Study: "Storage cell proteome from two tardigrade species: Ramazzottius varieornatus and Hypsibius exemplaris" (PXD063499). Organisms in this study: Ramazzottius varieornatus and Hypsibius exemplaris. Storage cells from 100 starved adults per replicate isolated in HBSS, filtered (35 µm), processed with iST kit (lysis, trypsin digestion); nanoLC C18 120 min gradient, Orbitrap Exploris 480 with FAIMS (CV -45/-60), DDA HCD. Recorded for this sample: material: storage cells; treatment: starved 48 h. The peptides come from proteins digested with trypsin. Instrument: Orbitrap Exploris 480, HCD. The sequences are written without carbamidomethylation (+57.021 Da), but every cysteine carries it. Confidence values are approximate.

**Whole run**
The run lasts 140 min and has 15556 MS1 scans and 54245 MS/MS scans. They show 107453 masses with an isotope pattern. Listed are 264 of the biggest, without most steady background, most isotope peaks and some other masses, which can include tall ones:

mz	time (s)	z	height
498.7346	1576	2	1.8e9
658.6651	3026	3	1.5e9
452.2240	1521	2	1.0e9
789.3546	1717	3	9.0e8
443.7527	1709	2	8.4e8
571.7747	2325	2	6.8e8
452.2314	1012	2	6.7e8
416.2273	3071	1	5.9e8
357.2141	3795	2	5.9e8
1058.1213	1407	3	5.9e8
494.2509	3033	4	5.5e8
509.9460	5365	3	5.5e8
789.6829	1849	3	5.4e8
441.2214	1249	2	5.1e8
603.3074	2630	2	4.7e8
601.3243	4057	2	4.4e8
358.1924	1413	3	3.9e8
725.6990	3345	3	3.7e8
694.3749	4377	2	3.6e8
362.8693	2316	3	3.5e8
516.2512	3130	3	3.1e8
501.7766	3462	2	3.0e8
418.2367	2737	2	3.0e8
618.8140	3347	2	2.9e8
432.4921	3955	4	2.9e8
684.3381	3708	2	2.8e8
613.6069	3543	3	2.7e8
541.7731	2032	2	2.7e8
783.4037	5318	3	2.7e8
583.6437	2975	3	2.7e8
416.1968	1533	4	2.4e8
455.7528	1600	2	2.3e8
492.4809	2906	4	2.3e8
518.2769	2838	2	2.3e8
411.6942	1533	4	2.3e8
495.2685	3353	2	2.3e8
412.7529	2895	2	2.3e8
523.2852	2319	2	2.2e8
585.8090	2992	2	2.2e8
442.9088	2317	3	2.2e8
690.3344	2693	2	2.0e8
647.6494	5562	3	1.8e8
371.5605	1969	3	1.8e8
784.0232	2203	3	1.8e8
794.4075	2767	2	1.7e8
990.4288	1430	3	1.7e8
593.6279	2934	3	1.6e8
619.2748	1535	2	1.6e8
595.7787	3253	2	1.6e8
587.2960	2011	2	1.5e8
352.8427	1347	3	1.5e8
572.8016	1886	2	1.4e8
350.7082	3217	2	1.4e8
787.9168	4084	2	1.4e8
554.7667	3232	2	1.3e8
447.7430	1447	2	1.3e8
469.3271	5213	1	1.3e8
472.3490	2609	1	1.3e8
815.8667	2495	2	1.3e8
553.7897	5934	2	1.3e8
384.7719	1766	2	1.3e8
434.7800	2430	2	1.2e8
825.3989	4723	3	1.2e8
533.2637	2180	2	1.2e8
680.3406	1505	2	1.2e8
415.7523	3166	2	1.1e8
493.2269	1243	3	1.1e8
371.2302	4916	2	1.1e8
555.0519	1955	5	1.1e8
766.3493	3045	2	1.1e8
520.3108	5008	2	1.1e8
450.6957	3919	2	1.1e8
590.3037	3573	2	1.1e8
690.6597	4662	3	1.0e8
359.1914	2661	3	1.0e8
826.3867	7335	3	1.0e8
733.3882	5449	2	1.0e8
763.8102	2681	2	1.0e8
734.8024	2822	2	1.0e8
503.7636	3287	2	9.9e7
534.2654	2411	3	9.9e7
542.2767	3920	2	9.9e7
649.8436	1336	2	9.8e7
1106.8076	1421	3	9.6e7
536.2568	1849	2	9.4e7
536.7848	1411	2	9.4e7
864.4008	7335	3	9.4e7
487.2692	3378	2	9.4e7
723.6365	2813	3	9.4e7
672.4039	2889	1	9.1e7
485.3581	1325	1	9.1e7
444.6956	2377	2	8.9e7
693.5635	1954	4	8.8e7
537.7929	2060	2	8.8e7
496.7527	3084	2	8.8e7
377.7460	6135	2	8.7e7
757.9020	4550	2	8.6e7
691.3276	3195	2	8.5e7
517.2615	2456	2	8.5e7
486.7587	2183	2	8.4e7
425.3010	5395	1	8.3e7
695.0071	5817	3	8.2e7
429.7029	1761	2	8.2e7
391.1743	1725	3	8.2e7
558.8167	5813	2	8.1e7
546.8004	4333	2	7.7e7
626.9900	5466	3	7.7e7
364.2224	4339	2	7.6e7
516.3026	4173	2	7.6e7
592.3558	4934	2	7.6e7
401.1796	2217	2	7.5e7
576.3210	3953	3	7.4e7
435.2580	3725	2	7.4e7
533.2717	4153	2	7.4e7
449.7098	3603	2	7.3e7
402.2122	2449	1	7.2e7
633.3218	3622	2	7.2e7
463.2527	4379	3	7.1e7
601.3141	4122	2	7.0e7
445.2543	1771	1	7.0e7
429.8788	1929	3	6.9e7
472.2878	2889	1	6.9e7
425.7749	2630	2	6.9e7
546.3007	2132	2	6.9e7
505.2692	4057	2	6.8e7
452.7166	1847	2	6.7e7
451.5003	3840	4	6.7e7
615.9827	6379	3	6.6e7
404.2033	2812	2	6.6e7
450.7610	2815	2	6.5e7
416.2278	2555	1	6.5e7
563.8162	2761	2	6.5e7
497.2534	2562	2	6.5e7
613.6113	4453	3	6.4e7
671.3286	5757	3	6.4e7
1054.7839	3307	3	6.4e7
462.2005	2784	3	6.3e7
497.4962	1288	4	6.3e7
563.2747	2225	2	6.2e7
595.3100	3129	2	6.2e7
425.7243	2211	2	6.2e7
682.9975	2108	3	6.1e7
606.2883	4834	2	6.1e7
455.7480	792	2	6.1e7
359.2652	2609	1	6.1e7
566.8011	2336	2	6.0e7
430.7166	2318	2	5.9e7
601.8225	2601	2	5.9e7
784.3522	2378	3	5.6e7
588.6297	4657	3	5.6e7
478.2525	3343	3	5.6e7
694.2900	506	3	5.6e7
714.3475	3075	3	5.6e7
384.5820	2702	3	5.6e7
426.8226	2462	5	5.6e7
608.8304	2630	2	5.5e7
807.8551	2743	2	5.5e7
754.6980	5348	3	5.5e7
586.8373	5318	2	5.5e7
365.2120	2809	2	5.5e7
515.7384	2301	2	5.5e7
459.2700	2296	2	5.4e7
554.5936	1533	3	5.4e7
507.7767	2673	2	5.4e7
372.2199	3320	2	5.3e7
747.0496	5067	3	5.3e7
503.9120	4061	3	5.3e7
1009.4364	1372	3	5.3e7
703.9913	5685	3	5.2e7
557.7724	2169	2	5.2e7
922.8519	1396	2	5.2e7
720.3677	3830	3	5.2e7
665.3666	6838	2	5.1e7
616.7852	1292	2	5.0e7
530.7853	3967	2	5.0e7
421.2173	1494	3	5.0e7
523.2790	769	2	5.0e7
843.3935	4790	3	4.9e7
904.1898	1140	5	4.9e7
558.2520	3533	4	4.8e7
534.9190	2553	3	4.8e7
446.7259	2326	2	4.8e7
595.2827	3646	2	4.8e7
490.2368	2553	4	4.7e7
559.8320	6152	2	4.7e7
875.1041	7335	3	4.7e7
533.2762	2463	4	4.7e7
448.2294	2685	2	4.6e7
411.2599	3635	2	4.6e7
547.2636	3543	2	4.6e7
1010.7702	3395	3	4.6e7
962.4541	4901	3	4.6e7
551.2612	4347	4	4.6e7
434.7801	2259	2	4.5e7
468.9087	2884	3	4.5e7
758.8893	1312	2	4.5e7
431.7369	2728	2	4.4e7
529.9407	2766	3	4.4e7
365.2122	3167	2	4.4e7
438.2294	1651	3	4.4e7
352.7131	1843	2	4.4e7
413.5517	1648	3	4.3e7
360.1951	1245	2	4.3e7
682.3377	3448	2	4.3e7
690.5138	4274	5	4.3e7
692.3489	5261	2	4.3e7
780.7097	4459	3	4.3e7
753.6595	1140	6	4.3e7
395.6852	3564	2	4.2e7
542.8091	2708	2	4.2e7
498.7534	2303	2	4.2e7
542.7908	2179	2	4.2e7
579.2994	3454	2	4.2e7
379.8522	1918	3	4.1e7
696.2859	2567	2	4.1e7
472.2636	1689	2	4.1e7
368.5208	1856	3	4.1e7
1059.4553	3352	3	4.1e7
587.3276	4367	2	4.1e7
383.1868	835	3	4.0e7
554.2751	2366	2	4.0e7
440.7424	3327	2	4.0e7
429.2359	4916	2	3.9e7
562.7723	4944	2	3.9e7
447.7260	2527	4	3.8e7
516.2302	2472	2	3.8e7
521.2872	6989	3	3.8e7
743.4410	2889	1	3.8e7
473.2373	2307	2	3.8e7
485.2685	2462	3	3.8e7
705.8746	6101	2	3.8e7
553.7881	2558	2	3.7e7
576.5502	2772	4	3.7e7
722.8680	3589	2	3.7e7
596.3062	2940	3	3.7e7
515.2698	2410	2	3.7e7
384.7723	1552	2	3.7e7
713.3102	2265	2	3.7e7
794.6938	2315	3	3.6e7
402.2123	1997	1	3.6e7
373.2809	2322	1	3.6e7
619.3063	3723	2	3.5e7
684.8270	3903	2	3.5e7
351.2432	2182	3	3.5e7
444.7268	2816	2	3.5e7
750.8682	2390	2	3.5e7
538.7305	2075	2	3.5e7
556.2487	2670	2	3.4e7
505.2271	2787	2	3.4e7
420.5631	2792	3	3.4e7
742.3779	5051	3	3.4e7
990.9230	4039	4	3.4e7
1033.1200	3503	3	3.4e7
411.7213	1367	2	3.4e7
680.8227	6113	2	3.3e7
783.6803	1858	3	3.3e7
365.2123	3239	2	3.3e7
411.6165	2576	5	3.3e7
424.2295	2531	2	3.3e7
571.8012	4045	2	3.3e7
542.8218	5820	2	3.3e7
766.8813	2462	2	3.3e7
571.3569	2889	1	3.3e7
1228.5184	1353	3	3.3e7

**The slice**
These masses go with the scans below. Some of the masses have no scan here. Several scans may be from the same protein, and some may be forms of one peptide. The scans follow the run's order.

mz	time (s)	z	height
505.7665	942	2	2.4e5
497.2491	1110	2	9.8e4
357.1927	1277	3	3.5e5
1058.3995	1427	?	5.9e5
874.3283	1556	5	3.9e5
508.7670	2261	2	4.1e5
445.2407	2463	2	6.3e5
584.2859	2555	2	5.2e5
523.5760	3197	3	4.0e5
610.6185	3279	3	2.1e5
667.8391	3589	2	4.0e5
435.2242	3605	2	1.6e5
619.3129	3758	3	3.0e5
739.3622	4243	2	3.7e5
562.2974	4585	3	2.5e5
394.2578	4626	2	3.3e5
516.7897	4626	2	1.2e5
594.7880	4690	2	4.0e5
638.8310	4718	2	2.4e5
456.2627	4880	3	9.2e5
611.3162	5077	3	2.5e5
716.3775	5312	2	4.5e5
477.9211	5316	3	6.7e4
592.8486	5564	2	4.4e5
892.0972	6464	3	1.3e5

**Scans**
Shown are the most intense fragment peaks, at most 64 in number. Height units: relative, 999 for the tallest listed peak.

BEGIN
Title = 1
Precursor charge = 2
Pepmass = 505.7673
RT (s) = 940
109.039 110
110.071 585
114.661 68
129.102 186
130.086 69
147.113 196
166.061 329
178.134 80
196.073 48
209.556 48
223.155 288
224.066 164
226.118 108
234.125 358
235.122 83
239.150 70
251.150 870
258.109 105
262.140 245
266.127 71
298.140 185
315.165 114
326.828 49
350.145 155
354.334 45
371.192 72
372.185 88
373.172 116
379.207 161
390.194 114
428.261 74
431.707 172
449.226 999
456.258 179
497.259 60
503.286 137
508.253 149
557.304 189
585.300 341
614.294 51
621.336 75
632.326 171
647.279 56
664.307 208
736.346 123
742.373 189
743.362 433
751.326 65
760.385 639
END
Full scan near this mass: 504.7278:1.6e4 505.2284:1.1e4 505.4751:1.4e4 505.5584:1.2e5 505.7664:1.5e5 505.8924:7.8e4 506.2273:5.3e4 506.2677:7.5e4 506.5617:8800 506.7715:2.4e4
What it could be: {"LHQELQDK": "99%"}
Source protein: Pyruvate carboxylase (RvY_02023-1, A0A1D1UM40)
Assignments: 110.07: imm(H) | 129.10: y1-H2O | 130.09: y1-NH3 | 147.11: y1 | 223.16: a2 | 251.15: b2 | 258.11: internal QE | 262.14: y2 | 266.13: internal HQ | 371.19: internal QEL | 372.19: y3-H2O | 373.17: y3-NH3 | 379.21: b3 | 449.23: y7++ | 497.26: p-NH3++ | 503.29: y4 | 508.25: b4 | 621.34: b5 | 632.33: y5 | 742.37: y6-H2O | 743.36: y6-NH3 | 760.39: y6

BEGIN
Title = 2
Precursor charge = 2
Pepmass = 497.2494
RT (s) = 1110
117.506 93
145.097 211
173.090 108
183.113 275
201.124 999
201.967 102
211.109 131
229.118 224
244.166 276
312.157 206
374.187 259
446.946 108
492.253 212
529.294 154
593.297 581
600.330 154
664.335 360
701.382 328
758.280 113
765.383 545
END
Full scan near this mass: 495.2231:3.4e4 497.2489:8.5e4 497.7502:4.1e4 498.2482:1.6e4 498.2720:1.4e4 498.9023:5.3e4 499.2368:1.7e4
What it could be: {"EVTATTM(ox)PK": "95%"}
Source protein: Vitellogenin domain-containing protein (RvY_17524-1, A0A1D1W2G2)
Assignments: 201.12: a2 | 211.11: b2-H2O | 229.12: b2 | 244.17: y2 | 312.16: b3-H2O | 374.19: y7-H2O++ | 492.25: y4 | 593.30: y5 | 664.34: y6 | 701.38: y7-CH4SO | 765.38: y7

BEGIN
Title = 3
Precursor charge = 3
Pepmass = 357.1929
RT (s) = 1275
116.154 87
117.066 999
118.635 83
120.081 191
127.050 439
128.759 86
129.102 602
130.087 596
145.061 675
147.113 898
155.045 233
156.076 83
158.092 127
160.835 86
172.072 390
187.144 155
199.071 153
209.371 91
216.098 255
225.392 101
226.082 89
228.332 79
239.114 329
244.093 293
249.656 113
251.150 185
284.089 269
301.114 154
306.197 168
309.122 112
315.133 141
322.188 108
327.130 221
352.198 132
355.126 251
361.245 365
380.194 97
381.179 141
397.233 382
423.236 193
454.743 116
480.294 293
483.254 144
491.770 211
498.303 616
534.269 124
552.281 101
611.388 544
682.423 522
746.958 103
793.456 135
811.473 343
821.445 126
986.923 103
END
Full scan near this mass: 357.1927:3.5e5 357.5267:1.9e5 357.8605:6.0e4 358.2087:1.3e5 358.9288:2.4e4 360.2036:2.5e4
What it could be: {"SGNEAIHTIK": "99%"}
Source protein: Vitellogenin domain-containing protein (RvY_17524-1, A0A1D1W2G2)
Assignments: 117.07: a2 | 127.05: b2-H2O | 129.10: y1-H2O | 130.09: y1-NH3 | 145.06: b2 | 147.11: y1 | 172.07: internal GN | 216.10: internal NE-CO | 226.08: internal NE-H2O | 239.11: internal HT | 244.09: internal NE | 249.66: y4++ | 251.15: internal IH | 301.11: internal GNE | 306.20: y5++ | 315.13: internal NEA | 322.19: internal AIH | 352.20: internal IHT | 361.25: y3 | 397.23: y7-H2O++ | 423.24: internal AIHT | 454.74: y8-NH3++ | 480.29: y4-H2O | 483.25: y9-NH3++ | 491.77: y9++ | 498.30: y4 | 611.39: y5 | 682.42: y6 | 793.46: y7-H2O | 811.47: y7

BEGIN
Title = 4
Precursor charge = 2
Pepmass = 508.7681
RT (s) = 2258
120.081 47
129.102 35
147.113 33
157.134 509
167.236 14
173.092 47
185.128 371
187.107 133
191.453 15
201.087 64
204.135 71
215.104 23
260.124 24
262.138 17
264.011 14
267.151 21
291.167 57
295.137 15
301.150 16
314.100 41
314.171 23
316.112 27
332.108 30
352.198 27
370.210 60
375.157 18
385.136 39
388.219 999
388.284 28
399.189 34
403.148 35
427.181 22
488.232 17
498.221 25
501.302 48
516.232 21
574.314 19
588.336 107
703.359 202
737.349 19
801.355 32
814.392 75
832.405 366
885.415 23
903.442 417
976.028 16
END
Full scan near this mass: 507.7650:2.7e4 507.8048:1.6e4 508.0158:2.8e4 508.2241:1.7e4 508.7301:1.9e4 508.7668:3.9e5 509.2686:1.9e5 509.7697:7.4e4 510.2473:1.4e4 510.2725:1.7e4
What it could be: {"IAEDSIPSGK": "99%"}
Source protein: Vitellogenin domain-containing protein (RvY_17524-1, A0A1D1W2G2)
Assignments: 129.10: y1-H2O | 147.11: y1 | 157.13: a2 | 173.09: internal AE-CO | 185.13: b2 | 187.11: y2-NH3 | 201.09: internal AE | 204.14: y2 | 291.17: y3 | 314.10: internal EDS-H2O | 314.17: b3 | 316.11: internal AED | 332.11: internal EDS | 370.21: y4-H2O | 388.22: y4 | 403.15: internal AEDS | 488.23: a5 | 498.22: b5-H2O | 501.30: y5 | 516.23: b5 | 588.34: y6 | 703.36: y7 | 814.39: y8-H2O | 832.41: y8 | 903.44: y9

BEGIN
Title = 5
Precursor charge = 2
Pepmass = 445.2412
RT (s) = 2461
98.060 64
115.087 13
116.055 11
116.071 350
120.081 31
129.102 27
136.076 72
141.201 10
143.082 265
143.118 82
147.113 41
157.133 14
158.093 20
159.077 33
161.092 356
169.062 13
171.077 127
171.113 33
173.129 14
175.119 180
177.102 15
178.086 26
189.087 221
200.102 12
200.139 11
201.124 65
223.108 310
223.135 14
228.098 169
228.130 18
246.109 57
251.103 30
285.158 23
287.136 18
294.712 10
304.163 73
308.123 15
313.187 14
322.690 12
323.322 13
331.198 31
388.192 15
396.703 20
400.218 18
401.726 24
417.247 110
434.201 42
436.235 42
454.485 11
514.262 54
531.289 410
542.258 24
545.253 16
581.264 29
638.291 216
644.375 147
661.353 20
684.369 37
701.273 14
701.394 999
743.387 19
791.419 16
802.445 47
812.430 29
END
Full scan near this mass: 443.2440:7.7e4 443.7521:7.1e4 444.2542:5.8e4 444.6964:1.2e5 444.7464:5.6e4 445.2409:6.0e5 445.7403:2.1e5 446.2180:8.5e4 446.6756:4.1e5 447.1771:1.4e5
What it could be: {"STGLNLER": "99%"}
Source protein: Pyruvate carboxylase (RvY_02023-1, A0A1D1UM40)
Assignments: 143.12: internal GL-CO | 158.09: y1-NH3 | 159.08: internal TG | 161.09: a2 | 171.08: b2-H2O | 171.11: internal GL | 175.12: y1 | 189.09: b2 | 228.10: b3-H2O | 246.11: b3 | 285.16: internal GLN | 287.14: y2-NH3 | 304.16: y2 | 322.69: y5++ | 400.22: y3-NH3 | 401.73: y7++ | 417.25: y3 | 436.24: p-H2O++ | 514.26: y4-NH3 | 531.29: y4 | 644.38: y5 | 684.37: y6-NH3 | 701.39: y6 | 802.45: y7

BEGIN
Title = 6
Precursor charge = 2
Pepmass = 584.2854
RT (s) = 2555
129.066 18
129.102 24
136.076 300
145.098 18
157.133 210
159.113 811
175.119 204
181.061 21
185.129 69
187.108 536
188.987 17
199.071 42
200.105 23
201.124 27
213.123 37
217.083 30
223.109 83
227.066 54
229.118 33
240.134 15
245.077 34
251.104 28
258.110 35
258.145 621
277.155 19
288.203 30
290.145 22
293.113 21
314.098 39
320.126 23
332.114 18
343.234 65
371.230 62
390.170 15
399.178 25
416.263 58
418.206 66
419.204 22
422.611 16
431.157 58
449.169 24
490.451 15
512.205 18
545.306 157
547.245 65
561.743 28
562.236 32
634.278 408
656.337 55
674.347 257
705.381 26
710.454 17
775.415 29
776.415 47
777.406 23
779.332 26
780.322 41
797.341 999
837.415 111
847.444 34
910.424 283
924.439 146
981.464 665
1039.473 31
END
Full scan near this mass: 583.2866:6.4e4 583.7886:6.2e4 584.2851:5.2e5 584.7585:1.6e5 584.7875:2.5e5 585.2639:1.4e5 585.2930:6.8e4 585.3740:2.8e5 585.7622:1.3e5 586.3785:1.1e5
What it could be: {"SVAIYSEQDR": "99%"}
Source protein: Pyruvate carboxylase (RvY_02023-1, A0A1D1UM40)
Assignments: 136.08: imm(Y) | 157.13: internal AI-CO | 159.11: a2 | 175.12: y1 | 185.13: internal AI | 187.11: b2 | 199.07: internal SE-H2O | 217.08: internal SE | 223.11: internal YS-CO | 240.13: b3-H2O | 251.10: internal YS | 258.11: internal EQ | 258.15: b3 | 277.16: internal IY | 290.15: y2 | 343.23: a4 | 371.23: b4 | 390.17: y6-H2O++ | 399.18: y6++ | 418.21: y3 | 547.25: y4 | 634.28: y5 | 779.33: y6-H2O | 780.32: y6-NH3 | 797.34: y6 | 910.42: y7 | 981.46: y8

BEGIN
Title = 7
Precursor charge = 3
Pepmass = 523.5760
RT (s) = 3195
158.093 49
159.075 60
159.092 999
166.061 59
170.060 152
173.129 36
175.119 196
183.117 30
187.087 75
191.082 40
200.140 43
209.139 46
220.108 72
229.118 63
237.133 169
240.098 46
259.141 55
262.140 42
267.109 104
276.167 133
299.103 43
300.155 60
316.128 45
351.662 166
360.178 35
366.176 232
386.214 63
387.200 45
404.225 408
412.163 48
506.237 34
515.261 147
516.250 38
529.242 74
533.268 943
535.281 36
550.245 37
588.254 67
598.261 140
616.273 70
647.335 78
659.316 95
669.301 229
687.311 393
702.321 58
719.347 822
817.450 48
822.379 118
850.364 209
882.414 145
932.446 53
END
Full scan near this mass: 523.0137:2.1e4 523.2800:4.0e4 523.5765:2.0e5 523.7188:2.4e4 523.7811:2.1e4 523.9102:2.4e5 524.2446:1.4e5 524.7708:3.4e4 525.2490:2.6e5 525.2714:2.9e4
What it could be: {"VHEYSAYWEQTR": "99%"}
Source protein: Pyruvate carboxylase (RvY_02023-1, A0A1D1UM40)
Assignments: 158.09: y1-NH3 | 159.08: internal SA | 159.09: imm(W) | 175.12: y1 | 209.14: a2 | 237.13: b2 | 259.14: y2-NH3 | 267.11: internal HE | 276.17: y2 | 316.13: internal WE | 351.66: y5-NH3++ | 360.18: y5++ | 366.18: b3 | 386.21: y3-H2O | 387.20: y3-NH3 | 404.23: y3 | 515.26: y4-H2O | 516.25: y4-NH3 | 529.24: b4 | 533.27: y4 | 598.26: b5-H2O | 616.27: b5 | 659.32: a6 | 669.30: b6-H2O | 687.31: b6 | 702.32: y5-NH3 | 719.35: y5 | 822.38: a7 | 850.36: b7 | 882.41: y6

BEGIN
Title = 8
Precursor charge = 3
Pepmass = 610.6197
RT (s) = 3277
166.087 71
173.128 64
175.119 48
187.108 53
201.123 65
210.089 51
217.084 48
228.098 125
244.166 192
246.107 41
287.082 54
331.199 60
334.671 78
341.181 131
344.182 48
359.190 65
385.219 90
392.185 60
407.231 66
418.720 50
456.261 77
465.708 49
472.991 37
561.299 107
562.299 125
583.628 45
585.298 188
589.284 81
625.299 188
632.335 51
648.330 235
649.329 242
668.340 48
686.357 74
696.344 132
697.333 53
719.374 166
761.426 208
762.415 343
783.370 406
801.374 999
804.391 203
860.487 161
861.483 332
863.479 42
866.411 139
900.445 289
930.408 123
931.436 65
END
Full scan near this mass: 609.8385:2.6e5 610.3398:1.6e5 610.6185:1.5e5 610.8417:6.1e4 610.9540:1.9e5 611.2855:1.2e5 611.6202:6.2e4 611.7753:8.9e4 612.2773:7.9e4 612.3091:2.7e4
What it could be: {"RIDAETDVM(ox)SAAM(ox)YPK": "99%"}
Source protein: Pyruvate carboxylase (RvY_02023-1, A0A1D1UM40)
Assignments: 217.08: internal TD | 244.17: y2 | 334.67: b6-H2O++ | 385.22: b3 | 392.19: y7++ | 407.23: y3 | 456.26: b4 | 465.71: y8++ | 585.30: b5 | 589.28: p-CH4SO+++ | 625.30: y5 | 668.34: b6-H2O | 686.36: b6 | 696.34: y6 | 719.37: y7-CH4SO | 783.37: y7 | 801.37: b7 | 866.41: y8-CH4SO | 900.45: b8 | 930.41: y8

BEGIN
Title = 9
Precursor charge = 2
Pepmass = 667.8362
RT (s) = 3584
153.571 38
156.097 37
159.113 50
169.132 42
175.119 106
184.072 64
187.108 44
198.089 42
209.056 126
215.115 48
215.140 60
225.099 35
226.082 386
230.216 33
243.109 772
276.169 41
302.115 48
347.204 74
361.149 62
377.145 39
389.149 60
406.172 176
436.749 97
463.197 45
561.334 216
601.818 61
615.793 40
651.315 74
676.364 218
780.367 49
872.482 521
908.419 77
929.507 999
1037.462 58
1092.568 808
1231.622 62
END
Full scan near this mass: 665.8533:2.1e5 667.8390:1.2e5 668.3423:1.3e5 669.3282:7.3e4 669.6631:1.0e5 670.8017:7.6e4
What it could be: {"NQYGPVDTLATR": "99%"}
Source protein: Pyruvate carboxylase (RvY_02023-1, A0A1D1UM40)
Assignments: 175.12: y1 | 215.12: a2 | 215.14: internal TL | 225.10: b2-H2O | 226.08: b2-NH3 | 243.11: b2 | 276.17: y2 | 347.20: y3 | 389.15: b3-NH3 | 406.17: b3 | 436.75: y8++ | 463.20: b4 | 561.33: y5 | 601.82: y11-H2O++ | 676.36: y6 | 872.48: y8 | 929.51: y9 | 1092.57: y10

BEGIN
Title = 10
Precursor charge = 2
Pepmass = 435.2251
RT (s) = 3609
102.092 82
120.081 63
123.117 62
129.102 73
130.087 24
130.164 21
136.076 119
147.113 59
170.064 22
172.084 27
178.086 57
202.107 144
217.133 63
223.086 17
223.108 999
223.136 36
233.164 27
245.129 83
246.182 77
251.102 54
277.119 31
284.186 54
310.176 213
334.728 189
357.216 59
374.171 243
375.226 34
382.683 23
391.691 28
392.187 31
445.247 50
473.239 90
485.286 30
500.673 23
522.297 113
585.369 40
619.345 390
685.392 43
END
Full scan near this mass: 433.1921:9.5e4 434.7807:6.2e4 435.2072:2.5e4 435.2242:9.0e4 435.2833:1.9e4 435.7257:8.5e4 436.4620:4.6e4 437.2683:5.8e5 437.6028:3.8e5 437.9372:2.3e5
What it could be: {"SYPFEVK": "90%"}
Source protein: Vitellogenin domain-containing protein (RvY_17524-1, A0A1D1W2G2)
Assignments: 120.08: imm(F) | 129.10: y1-H2O | 130.09: y1-NH3 | 136.08: imm(Y) | 147.11: y1 | 217.13: internal PF-CO | 223.11: a2 | 245.13: internal PF | 246.18: y2 | 251.10: b2 | 277.12: internal FE | 310.18: y5++ | 357.22: y3-H2O | 374.17: internal PFE | 375.23: y3 | 473.24: internal PFEV | 522.30: y4 | 619.35: y5

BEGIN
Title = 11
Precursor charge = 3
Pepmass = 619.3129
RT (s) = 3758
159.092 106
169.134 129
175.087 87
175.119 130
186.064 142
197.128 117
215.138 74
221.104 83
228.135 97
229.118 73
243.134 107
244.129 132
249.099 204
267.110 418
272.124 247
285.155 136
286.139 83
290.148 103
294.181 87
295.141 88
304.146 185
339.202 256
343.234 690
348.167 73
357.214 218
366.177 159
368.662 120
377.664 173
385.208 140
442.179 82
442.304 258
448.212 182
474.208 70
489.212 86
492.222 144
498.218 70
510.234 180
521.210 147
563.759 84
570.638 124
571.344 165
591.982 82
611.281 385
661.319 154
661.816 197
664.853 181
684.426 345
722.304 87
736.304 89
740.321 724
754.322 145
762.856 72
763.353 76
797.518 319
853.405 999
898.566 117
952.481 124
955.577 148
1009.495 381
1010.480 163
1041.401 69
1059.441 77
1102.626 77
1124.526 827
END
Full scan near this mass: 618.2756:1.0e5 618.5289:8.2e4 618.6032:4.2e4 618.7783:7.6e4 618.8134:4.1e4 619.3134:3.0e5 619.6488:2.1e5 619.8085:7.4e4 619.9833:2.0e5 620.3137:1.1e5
What it could be: {"EHVGSPM(ox)M(ox)GTILEVPVK": "99%"}
Source protein: Pyruvate carboxylase (RvY_02023-1, A0A1D1UM40)
Assignments: 244.13: internal VGS | 249.10: b2-H2O | 267.11: b2 | 295.14: b6-H2O++ | 304.15: b6++ | 343.23: y3 | 348.17: b3-H2O | 366.18: b3 | 368.66: b7-H2O++ | 377.66: b7++ | 442.18: b8-H2O++ | 442.30: y4 | 492.22: b5-H2O | 510.23: b5 | 521.21: b10-H2O++ | 571.34: y5 | 664.85: y12-H2O++ | 684.43: y6 | 736.30: b7-H2O | 754.32: b7 | 797.52: y7 | 898.57: y8 | 955.58: y9 | 1041.40: b10-H2O | 1059.44: b10 | 1102.63: y10

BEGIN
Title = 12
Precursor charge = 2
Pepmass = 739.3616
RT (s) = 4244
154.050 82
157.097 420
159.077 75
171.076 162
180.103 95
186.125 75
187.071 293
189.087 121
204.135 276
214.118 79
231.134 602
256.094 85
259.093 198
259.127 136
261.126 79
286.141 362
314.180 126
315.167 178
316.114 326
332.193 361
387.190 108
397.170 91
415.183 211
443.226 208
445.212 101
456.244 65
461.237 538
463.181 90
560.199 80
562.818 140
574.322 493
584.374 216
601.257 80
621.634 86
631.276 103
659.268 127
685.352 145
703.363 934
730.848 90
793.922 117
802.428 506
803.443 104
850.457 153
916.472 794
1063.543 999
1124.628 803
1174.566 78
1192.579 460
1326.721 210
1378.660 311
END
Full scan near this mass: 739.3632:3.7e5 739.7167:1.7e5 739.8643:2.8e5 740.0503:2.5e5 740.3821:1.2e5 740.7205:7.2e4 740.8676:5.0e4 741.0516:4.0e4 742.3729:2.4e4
What it could be: {"VGEEFNVEIEQGK": "99%"}
Source protein: Pyruvate carboxylase (RvY_02023-1, A0A1D1UM40)
Assignments: 157.10: b2 | 159.08: internal GE-CO | 186.13: y2-H2O | 187.07: internal GE | 204.14: y2 | 214.12: internal NV | 259.09: internal EE | 286.14: b3 | 314.18: y3-H2O | 315.17: y3-NH3 | 316.11: internal GEE | 332.19: y3 | 387.19: a4 | 397.17: b4-H2O | 415.18: b4 | 443.23: y4-H2O | 456.24: internal NVEI | 461.24: y4 | 463.18: internal GEEF | 574.32: y5 | 659.27: b6-NH3 | 685.35: y6-H2O | 703.36: y6 | 730.85: p-NH3++ | 802.43: y7 | 916.47: y8 | 1063.54: y9 | 1174.57: y10-H2O | 1192.58: y10 | 1378.66: y12

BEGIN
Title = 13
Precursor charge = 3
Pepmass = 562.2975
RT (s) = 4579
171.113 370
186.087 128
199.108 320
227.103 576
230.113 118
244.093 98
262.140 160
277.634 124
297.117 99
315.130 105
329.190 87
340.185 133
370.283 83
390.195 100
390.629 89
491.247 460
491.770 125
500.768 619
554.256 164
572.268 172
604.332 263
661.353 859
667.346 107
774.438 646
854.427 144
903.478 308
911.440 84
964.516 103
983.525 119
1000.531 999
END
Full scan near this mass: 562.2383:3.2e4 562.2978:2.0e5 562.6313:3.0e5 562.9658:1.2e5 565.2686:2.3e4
What it could be: {"VAEGQSLPELGLTQDK": "99%"}
Source protein: Pyruvate carboxylase (RvY_02023-1, A0A1D1UM40)
Assignments: 171.11: b2 | 186.09: internal GQ | 199.11: internal PE-CO | 227.10: internal PE | 230.11: internal TQ | 244.09: internal QD | 262.14: y2 | 297.12: internal EGQ-H2O | 315.13: internal EGQ | 340.19: internal LPE | 390.20: y3 | 491.25: y4 | 500.77: y9++ | 554.26: b6-H2O | 572.27: b6 | 604.33: y5 | 661.35: y6 | 667.35: b7-H2O | 774.44: y7 | 903.48: y8 | 911.44: b9 | 1000.53: y9

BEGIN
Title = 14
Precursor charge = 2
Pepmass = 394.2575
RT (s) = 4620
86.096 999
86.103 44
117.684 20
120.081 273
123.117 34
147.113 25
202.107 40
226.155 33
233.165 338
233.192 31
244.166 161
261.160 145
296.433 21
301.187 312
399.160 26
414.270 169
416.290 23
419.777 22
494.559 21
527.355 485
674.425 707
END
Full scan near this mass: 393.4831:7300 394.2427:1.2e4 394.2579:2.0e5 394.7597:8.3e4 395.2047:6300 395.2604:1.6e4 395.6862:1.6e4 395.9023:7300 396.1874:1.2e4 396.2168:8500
What it could be: {"IFLLGPK": "99%"}
Source protein: Pyruvate carboxylase (RvY_02023-1, A0A1D1UM40)
Assignments: 86.10: imm(L/I) | 120.08: imm(F) | 147.11: y1 | 226.16: y2-H2O | 233.17: a2 | 244.17: y2 | 261.16: b2 | 301.19: y3 | 414.27: y4 | 527.36: y5 | 674.43: y6

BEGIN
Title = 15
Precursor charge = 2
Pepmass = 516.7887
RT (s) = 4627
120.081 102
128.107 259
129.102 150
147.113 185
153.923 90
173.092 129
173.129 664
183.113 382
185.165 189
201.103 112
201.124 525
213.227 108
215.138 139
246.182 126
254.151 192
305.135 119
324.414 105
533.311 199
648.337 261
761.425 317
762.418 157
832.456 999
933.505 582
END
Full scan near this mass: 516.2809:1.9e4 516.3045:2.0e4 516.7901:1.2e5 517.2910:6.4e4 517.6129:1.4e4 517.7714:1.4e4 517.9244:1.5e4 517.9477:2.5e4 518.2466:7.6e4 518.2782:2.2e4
What it could be: {"VTALDWTVK": "99%"}
Source protein: Vitellogenin domain-containing protein (RvY_17524-1, A0A1D1W2G2)
Assignments: 129.10: y1-H2O | 147.11: y1 | 173.09: internal TA | 173.13: a2 | 183.11: b2-H2O | 201.12: b2 | 246.18: y2 | 254.15: b3-H2O | 533.31: y4 | 648.34: y5 | 761.43: y6 | 832.46: y7 | 933.51: y8

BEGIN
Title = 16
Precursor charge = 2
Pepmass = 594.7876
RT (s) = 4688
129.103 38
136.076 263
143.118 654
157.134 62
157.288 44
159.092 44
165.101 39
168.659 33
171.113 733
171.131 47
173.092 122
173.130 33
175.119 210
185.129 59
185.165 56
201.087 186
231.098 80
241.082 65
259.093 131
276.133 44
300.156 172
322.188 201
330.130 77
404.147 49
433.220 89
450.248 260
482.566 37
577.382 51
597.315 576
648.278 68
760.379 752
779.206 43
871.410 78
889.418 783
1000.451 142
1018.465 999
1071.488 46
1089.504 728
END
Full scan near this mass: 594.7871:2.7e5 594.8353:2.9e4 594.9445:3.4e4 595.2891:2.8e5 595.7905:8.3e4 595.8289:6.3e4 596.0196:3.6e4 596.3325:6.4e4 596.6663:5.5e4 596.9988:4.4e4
What it could be: {"VAEEYFQFR": "99%"}
Source protein: Pyruvate carboxylase (RvY_02023-1, A0A1D1UM40)
Assignments: 136.08: imm(Y) | 143.12: a2 | 171.11: b2 | 173.09: internal AE-CO | 175.12: y1 | 201.09: internal AE | 231.10: internal EE-CO | 241.08: internal EE-H2O | 259.09: internal EE | 276.13: internal FQ | 300.16: b3 | 322.19: y2 | 330.13: internal AEE | 433.22: y3-NH3 | 450.25: y3 | 597.32: y4 | 760.38: y5 | 871.41: y6-H2O | 889.42: y6 | 1000.45: y7-H2O | 1018.47: y7 | 1071.49: y8-H2O | 1089.50: y8

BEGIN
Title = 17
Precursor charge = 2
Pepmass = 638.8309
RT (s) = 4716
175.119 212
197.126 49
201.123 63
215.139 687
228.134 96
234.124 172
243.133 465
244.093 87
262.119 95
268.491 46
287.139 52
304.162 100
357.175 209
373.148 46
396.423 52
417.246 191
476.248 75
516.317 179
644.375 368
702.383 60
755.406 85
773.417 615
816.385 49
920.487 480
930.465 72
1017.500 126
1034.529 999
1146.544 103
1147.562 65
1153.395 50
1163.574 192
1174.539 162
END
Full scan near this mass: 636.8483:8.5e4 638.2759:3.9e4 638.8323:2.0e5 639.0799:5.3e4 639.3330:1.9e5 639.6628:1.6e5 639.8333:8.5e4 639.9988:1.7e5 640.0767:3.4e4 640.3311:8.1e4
What it could be: {"LENFEQVIER": "99%"}
Source protein: Vitellogenin domain-containing protein (RvY_17524-1, A0A1D1W2G2)
Assignments: 175.12: y1 | 215.14: a2 | 228.13: internal QV | 234.12: internal NF-CO | 243.13: b2 | 244.09: internal EN | 262.12: internal NF | 287.14: y2-NH3 | 304.16: y2 | 357.18: b3 | 417.25: y3 | 516.32: y4 | 644.38: y5 | 755.41: y6-H2O | 773.42: y6 | 920.49: y7 | 1017.50: y8-NH3 | 1034.53: y8 | 1146.54: y9-NH3 | 1163.57: y9

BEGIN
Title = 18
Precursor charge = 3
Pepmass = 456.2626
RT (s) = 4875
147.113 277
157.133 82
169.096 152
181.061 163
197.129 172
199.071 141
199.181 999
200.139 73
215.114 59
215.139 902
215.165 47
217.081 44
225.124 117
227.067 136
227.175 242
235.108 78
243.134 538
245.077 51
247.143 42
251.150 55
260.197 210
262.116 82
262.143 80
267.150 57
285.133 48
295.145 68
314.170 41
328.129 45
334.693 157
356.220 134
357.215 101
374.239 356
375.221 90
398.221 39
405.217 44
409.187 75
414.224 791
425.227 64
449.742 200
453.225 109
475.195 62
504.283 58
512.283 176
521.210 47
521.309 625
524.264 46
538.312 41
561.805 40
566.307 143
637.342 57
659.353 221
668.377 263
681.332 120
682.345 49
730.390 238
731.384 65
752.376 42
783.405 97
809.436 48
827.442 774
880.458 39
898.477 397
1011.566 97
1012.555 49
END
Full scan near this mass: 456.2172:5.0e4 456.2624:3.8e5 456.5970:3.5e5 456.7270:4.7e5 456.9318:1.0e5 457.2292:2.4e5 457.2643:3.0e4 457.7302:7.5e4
What it could be: {"IIEIAPAFHLDK": "99%"}
Source protein: Pyruvate carboxylase (RvY_02023-1, A0A1D1UM40)
Assignments: 147.11: y1 | 169.10: internal AP | 199.18: a2 | 215.14: internal IE-CO | 225.12: internal IE-H2O | 227.18: b2 | 243.13: internal IE | 251.15: internal HL | 262.14: y2 | 285.13: internal FH | 314.17: internal EIA | 356.22: b3 | 357.22: y3-H2O | 375.22: y3 | 398.22: internal FHL | 405.22: y7-H2O++ | 414.22: y7++ | 449.74: y8++ | 453.23: internal PAFH | 512.28: y4 | 561.81: y10-H2O++ | 566.31: internal PAFHL | 659.35: y5 | 681.33: internal PAFHLD | 730.39: y6 | 809.44: y7-H2O | 827.44: y7 | 880.46: y8-H2O | 898.48: y8 | 1011.57: y9

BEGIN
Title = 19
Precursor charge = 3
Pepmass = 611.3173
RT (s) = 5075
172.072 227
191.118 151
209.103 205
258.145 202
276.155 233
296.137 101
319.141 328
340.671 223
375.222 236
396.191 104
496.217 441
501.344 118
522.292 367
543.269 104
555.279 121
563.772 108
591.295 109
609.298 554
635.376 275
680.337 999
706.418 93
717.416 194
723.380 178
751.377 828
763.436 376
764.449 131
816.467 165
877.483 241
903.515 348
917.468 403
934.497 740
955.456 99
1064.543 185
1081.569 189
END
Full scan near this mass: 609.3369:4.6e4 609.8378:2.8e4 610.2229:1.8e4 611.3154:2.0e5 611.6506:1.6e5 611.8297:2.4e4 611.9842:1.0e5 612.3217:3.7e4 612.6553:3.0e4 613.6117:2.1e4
What it could be: {"AHSEALAAFGNGALFVEK": "99%"}
Source protein: Pyruvate carboxylase (RvY_02023-1, A0A1D1UM40)
Assignments: 172.07: internal GN | 209.10: b2 | 258.15: y2-H2O | 276.16: y2 | 296.14: b3 | 319.14: internal FGN | 340.67: b7++ | 375.22: y3 | 496.22: b5 | 522.29: y4 | 563.77: b12++ | 591.30: b6-H2O | 609.30: b6 | 635.38: y5 | 680.34: b7 | 706.42: y6 | 723.38: a8 | 751.38: b8 | 763.44: y7 | 877.48: y8 | 917.47: y9-NH3 | 934.50: y9 | 955.46: b10 | 1064.54: y10-NH3 | 1081.57: y10

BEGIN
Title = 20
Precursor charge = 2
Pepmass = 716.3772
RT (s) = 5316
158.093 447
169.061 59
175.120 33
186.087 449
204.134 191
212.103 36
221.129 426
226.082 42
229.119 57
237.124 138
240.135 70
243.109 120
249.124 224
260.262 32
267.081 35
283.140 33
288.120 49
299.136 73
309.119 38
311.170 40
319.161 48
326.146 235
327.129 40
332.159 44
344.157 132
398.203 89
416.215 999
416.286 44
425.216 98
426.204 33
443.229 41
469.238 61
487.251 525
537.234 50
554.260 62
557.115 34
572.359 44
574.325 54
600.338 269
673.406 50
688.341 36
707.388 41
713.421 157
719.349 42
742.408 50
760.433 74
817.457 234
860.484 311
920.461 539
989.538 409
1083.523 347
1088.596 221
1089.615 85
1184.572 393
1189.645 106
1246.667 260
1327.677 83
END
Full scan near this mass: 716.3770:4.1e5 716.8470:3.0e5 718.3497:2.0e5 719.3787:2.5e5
What it could be: {"NAGTVEFLLAPDGK": "99%"}
Source protein: Pyruvate carboxylase (RvY_02023-1, A0A1D1UM40)
Assignments: 158.09: a2 | 169.06: b2-NH3 | 186.09: b2 | 204.13: y2 | 226.08: b3-NH3 | 229.12: internal VE | 243.11: b3 | 319.16: y3 | 326.15: b4-H2O | 327.13: b4-NH3 | 344.16: b4 | 398.20: y4-H2O | 416.22: y4 | 425.22: b5-H2O | 426.20: b5-NH3 | 443.23: b5 | 469.24: y5-H2O | 487.25: y5 | 554.26: b6-H2O | 600.34: y6 | 713.42: y7 | 860.48: y8 | 989.54: y9 | 1088.60: y10 | 1189.65: y11 | 1246.67: y12

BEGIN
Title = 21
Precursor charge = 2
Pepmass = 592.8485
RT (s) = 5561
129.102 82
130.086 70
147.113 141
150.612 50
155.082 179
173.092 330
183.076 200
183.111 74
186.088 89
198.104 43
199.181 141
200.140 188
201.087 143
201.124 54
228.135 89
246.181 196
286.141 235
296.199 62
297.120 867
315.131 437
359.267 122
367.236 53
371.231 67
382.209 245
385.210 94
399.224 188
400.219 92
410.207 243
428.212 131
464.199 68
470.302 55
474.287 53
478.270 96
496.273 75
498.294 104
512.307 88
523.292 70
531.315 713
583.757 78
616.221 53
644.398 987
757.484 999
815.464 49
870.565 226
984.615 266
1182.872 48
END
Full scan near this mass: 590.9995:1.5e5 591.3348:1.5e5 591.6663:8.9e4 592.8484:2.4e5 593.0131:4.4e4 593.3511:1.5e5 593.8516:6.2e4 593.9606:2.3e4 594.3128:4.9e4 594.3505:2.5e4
What it could be: {"EANLLLGDIVK": "99%"}
Source protein: Pyruvate carboxylase (RvY_02023-1, A0A1D1UM40)
Assignments: 129.10: y1-H2O | 130.09: y1-NH3 | 147.11: y1 | 173.09: a2 | 183.08: b2-H2O | 186.09: internal AN | 200.14: internal NL-CO | 201.09: b2 | 228.14: internal NL | 246.18: y2 | 286.14: internal LGD | 297.12: b3-H2O | 315.13: b3 | 359.27: y3 | 385.21: internal GDIV | 399.22: internal LLGD | 400.22: a4 | 410.21: b4-H2O | 428.21: b4 | 474.29: y4 | 523.29: b5-H2O | 531.32: y5 | 644.40: y6 | 757.48: y7 | 870.57: y8 | 984.62: y9

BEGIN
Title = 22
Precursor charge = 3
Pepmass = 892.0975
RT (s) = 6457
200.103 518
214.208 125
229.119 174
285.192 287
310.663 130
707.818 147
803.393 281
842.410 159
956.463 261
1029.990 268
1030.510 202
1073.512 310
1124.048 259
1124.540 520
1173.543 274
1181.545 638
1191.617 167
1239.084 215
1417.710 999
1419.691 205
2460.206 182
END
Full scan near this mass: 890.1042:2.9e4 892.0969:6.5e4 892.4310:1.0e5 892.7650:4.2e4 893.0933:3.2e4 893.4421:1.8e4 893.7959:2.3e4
What it could be: {"AGALDTSFLDEHPELFQLNTGQDR": "90%"}
Source protein: Pyruvate carboxylase (RvY_02023-1, A0A1D1UM40)
Assignments: 200.10: b3 | 229.12: internal LD | 803.39: y7 | 842.41: y14++ | 956.46: y16++ | 1029.99: y17++ | 1073.51: y18++ | 1124.05: y19++ | 1181.55: y20++ | 1191.62: y10 | 1417.71: y12

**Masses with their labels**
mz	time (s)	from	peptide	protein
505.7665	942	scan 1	LHQELQDK	Pyruvate carboxylase (A0A1D1UM40)
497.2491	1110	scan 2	EVTATTM(ox)PK	Vitellogenin domain-containing protein (A0A1D1W2G2)
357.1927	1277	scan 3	SGNEAIHTIK	Vitellogenin domain-containing protein (A0A1D1W2G2)
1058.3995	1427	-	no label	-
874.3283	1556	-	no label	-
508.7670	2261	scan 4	IAEDSIPSGK	Vitellogenin domain-containing protein (A0A1D1W2G2)
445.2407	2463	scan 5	STGLNLER	Pyruvate carboxylase (A0A1D1UM40)
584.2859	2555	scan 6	SVAIYSEQDR	Pyruvate carboxylase (A0A1D1UM40)
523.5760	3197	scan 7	VHEYSAYWEQTR	Pyruvate carboxylase (A0A1D1UM40)
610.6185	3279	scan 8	RIDAETDVM(ox)SAAM(ox)YPK	Pyruvate carboxylase (A0A1D1UM40)
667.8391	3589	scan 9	NQYGPVDTLATR	Pyruvate carboxylase (A0A1D1UM40)
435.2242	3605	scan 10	SYPFEVK	Vitellogenin domain-containing protein (A0A1D1W2G2)
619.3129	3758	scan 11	EHVGSPM(ox)M(ox)GTILEVPVK	Pyruvate carboxylase (A0A1D1UM40)
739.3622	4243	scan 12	VGEEFNVEIEQGK	Pyruvate carboxylase (A0A1D1UM40)
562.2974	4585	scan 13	VAEGQSLPELGLTQDK	Pyruvate carboxylase (A0A1D1UM40)
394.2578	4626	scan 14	IFLLGPK	Pyruvate carboxylase (A0A1D1UM40)
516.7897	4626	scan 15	VTALDWTVK	Vitellogenin domain-containing protein (A0A1D1W2G2)
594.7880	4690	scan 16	VAEEYFQFR	Pyruvate carboxylase (A0A1D1UM40)
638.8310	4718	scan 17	LENFEQVIER	Vitellogenin domain-containing protein (A0A1D1W2G2)
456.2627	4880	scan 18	IIEIAPAFHLDK	Pyruvate carboxylase (A0A1D1UM40)
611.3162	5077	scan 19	AHSEALAAFGNGALFVEK	Pyruvate carboxylase (A0A1D1UM40)
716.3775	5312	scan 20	NAGTVEFLLAPDGK	Pyruvate carboxylase (A0A1D1UM40)
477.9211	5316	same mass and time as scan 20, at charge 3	NAGTVEFLLAPDGK	Pyruvate carboxylase (A0A1D1UM40)
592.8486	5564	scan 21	EANLLLGDIVK	Pyruvate carboxylase (A0A1D1UM40)
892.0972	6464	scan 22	AGALDTSFLDEHPELFQLNTGQDR	Pyruvate carboxylase (A0A1D1UM40)

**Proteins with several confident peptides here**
- Scans 1, 5, 6, 7, 8, 9, 11, 12, 13, 14, 16, 18, 19, 20, 21 and 22: 16 peptides of Pyruvate carboxylase (RvY_02023-1, A0A1D1UM40). These scans cover residues 82-91, 239-256, 293-304, 325-338, 370-385, 492-515, 843-862, 916-926, 1010-1017, 1021-1077 and 1131-1147 of its 1201 residues.
- Scans 2, 3, 4, 10, 15 and 17: 6 peptides of Vitellogenin domain-containing protein (RvY_17524-1, A0A1D1W2G2). These scans cover residues 266-274, 683-692, 708-717, 1261-1267, 1334-1342 and 2197-2206 of its 2253 residues.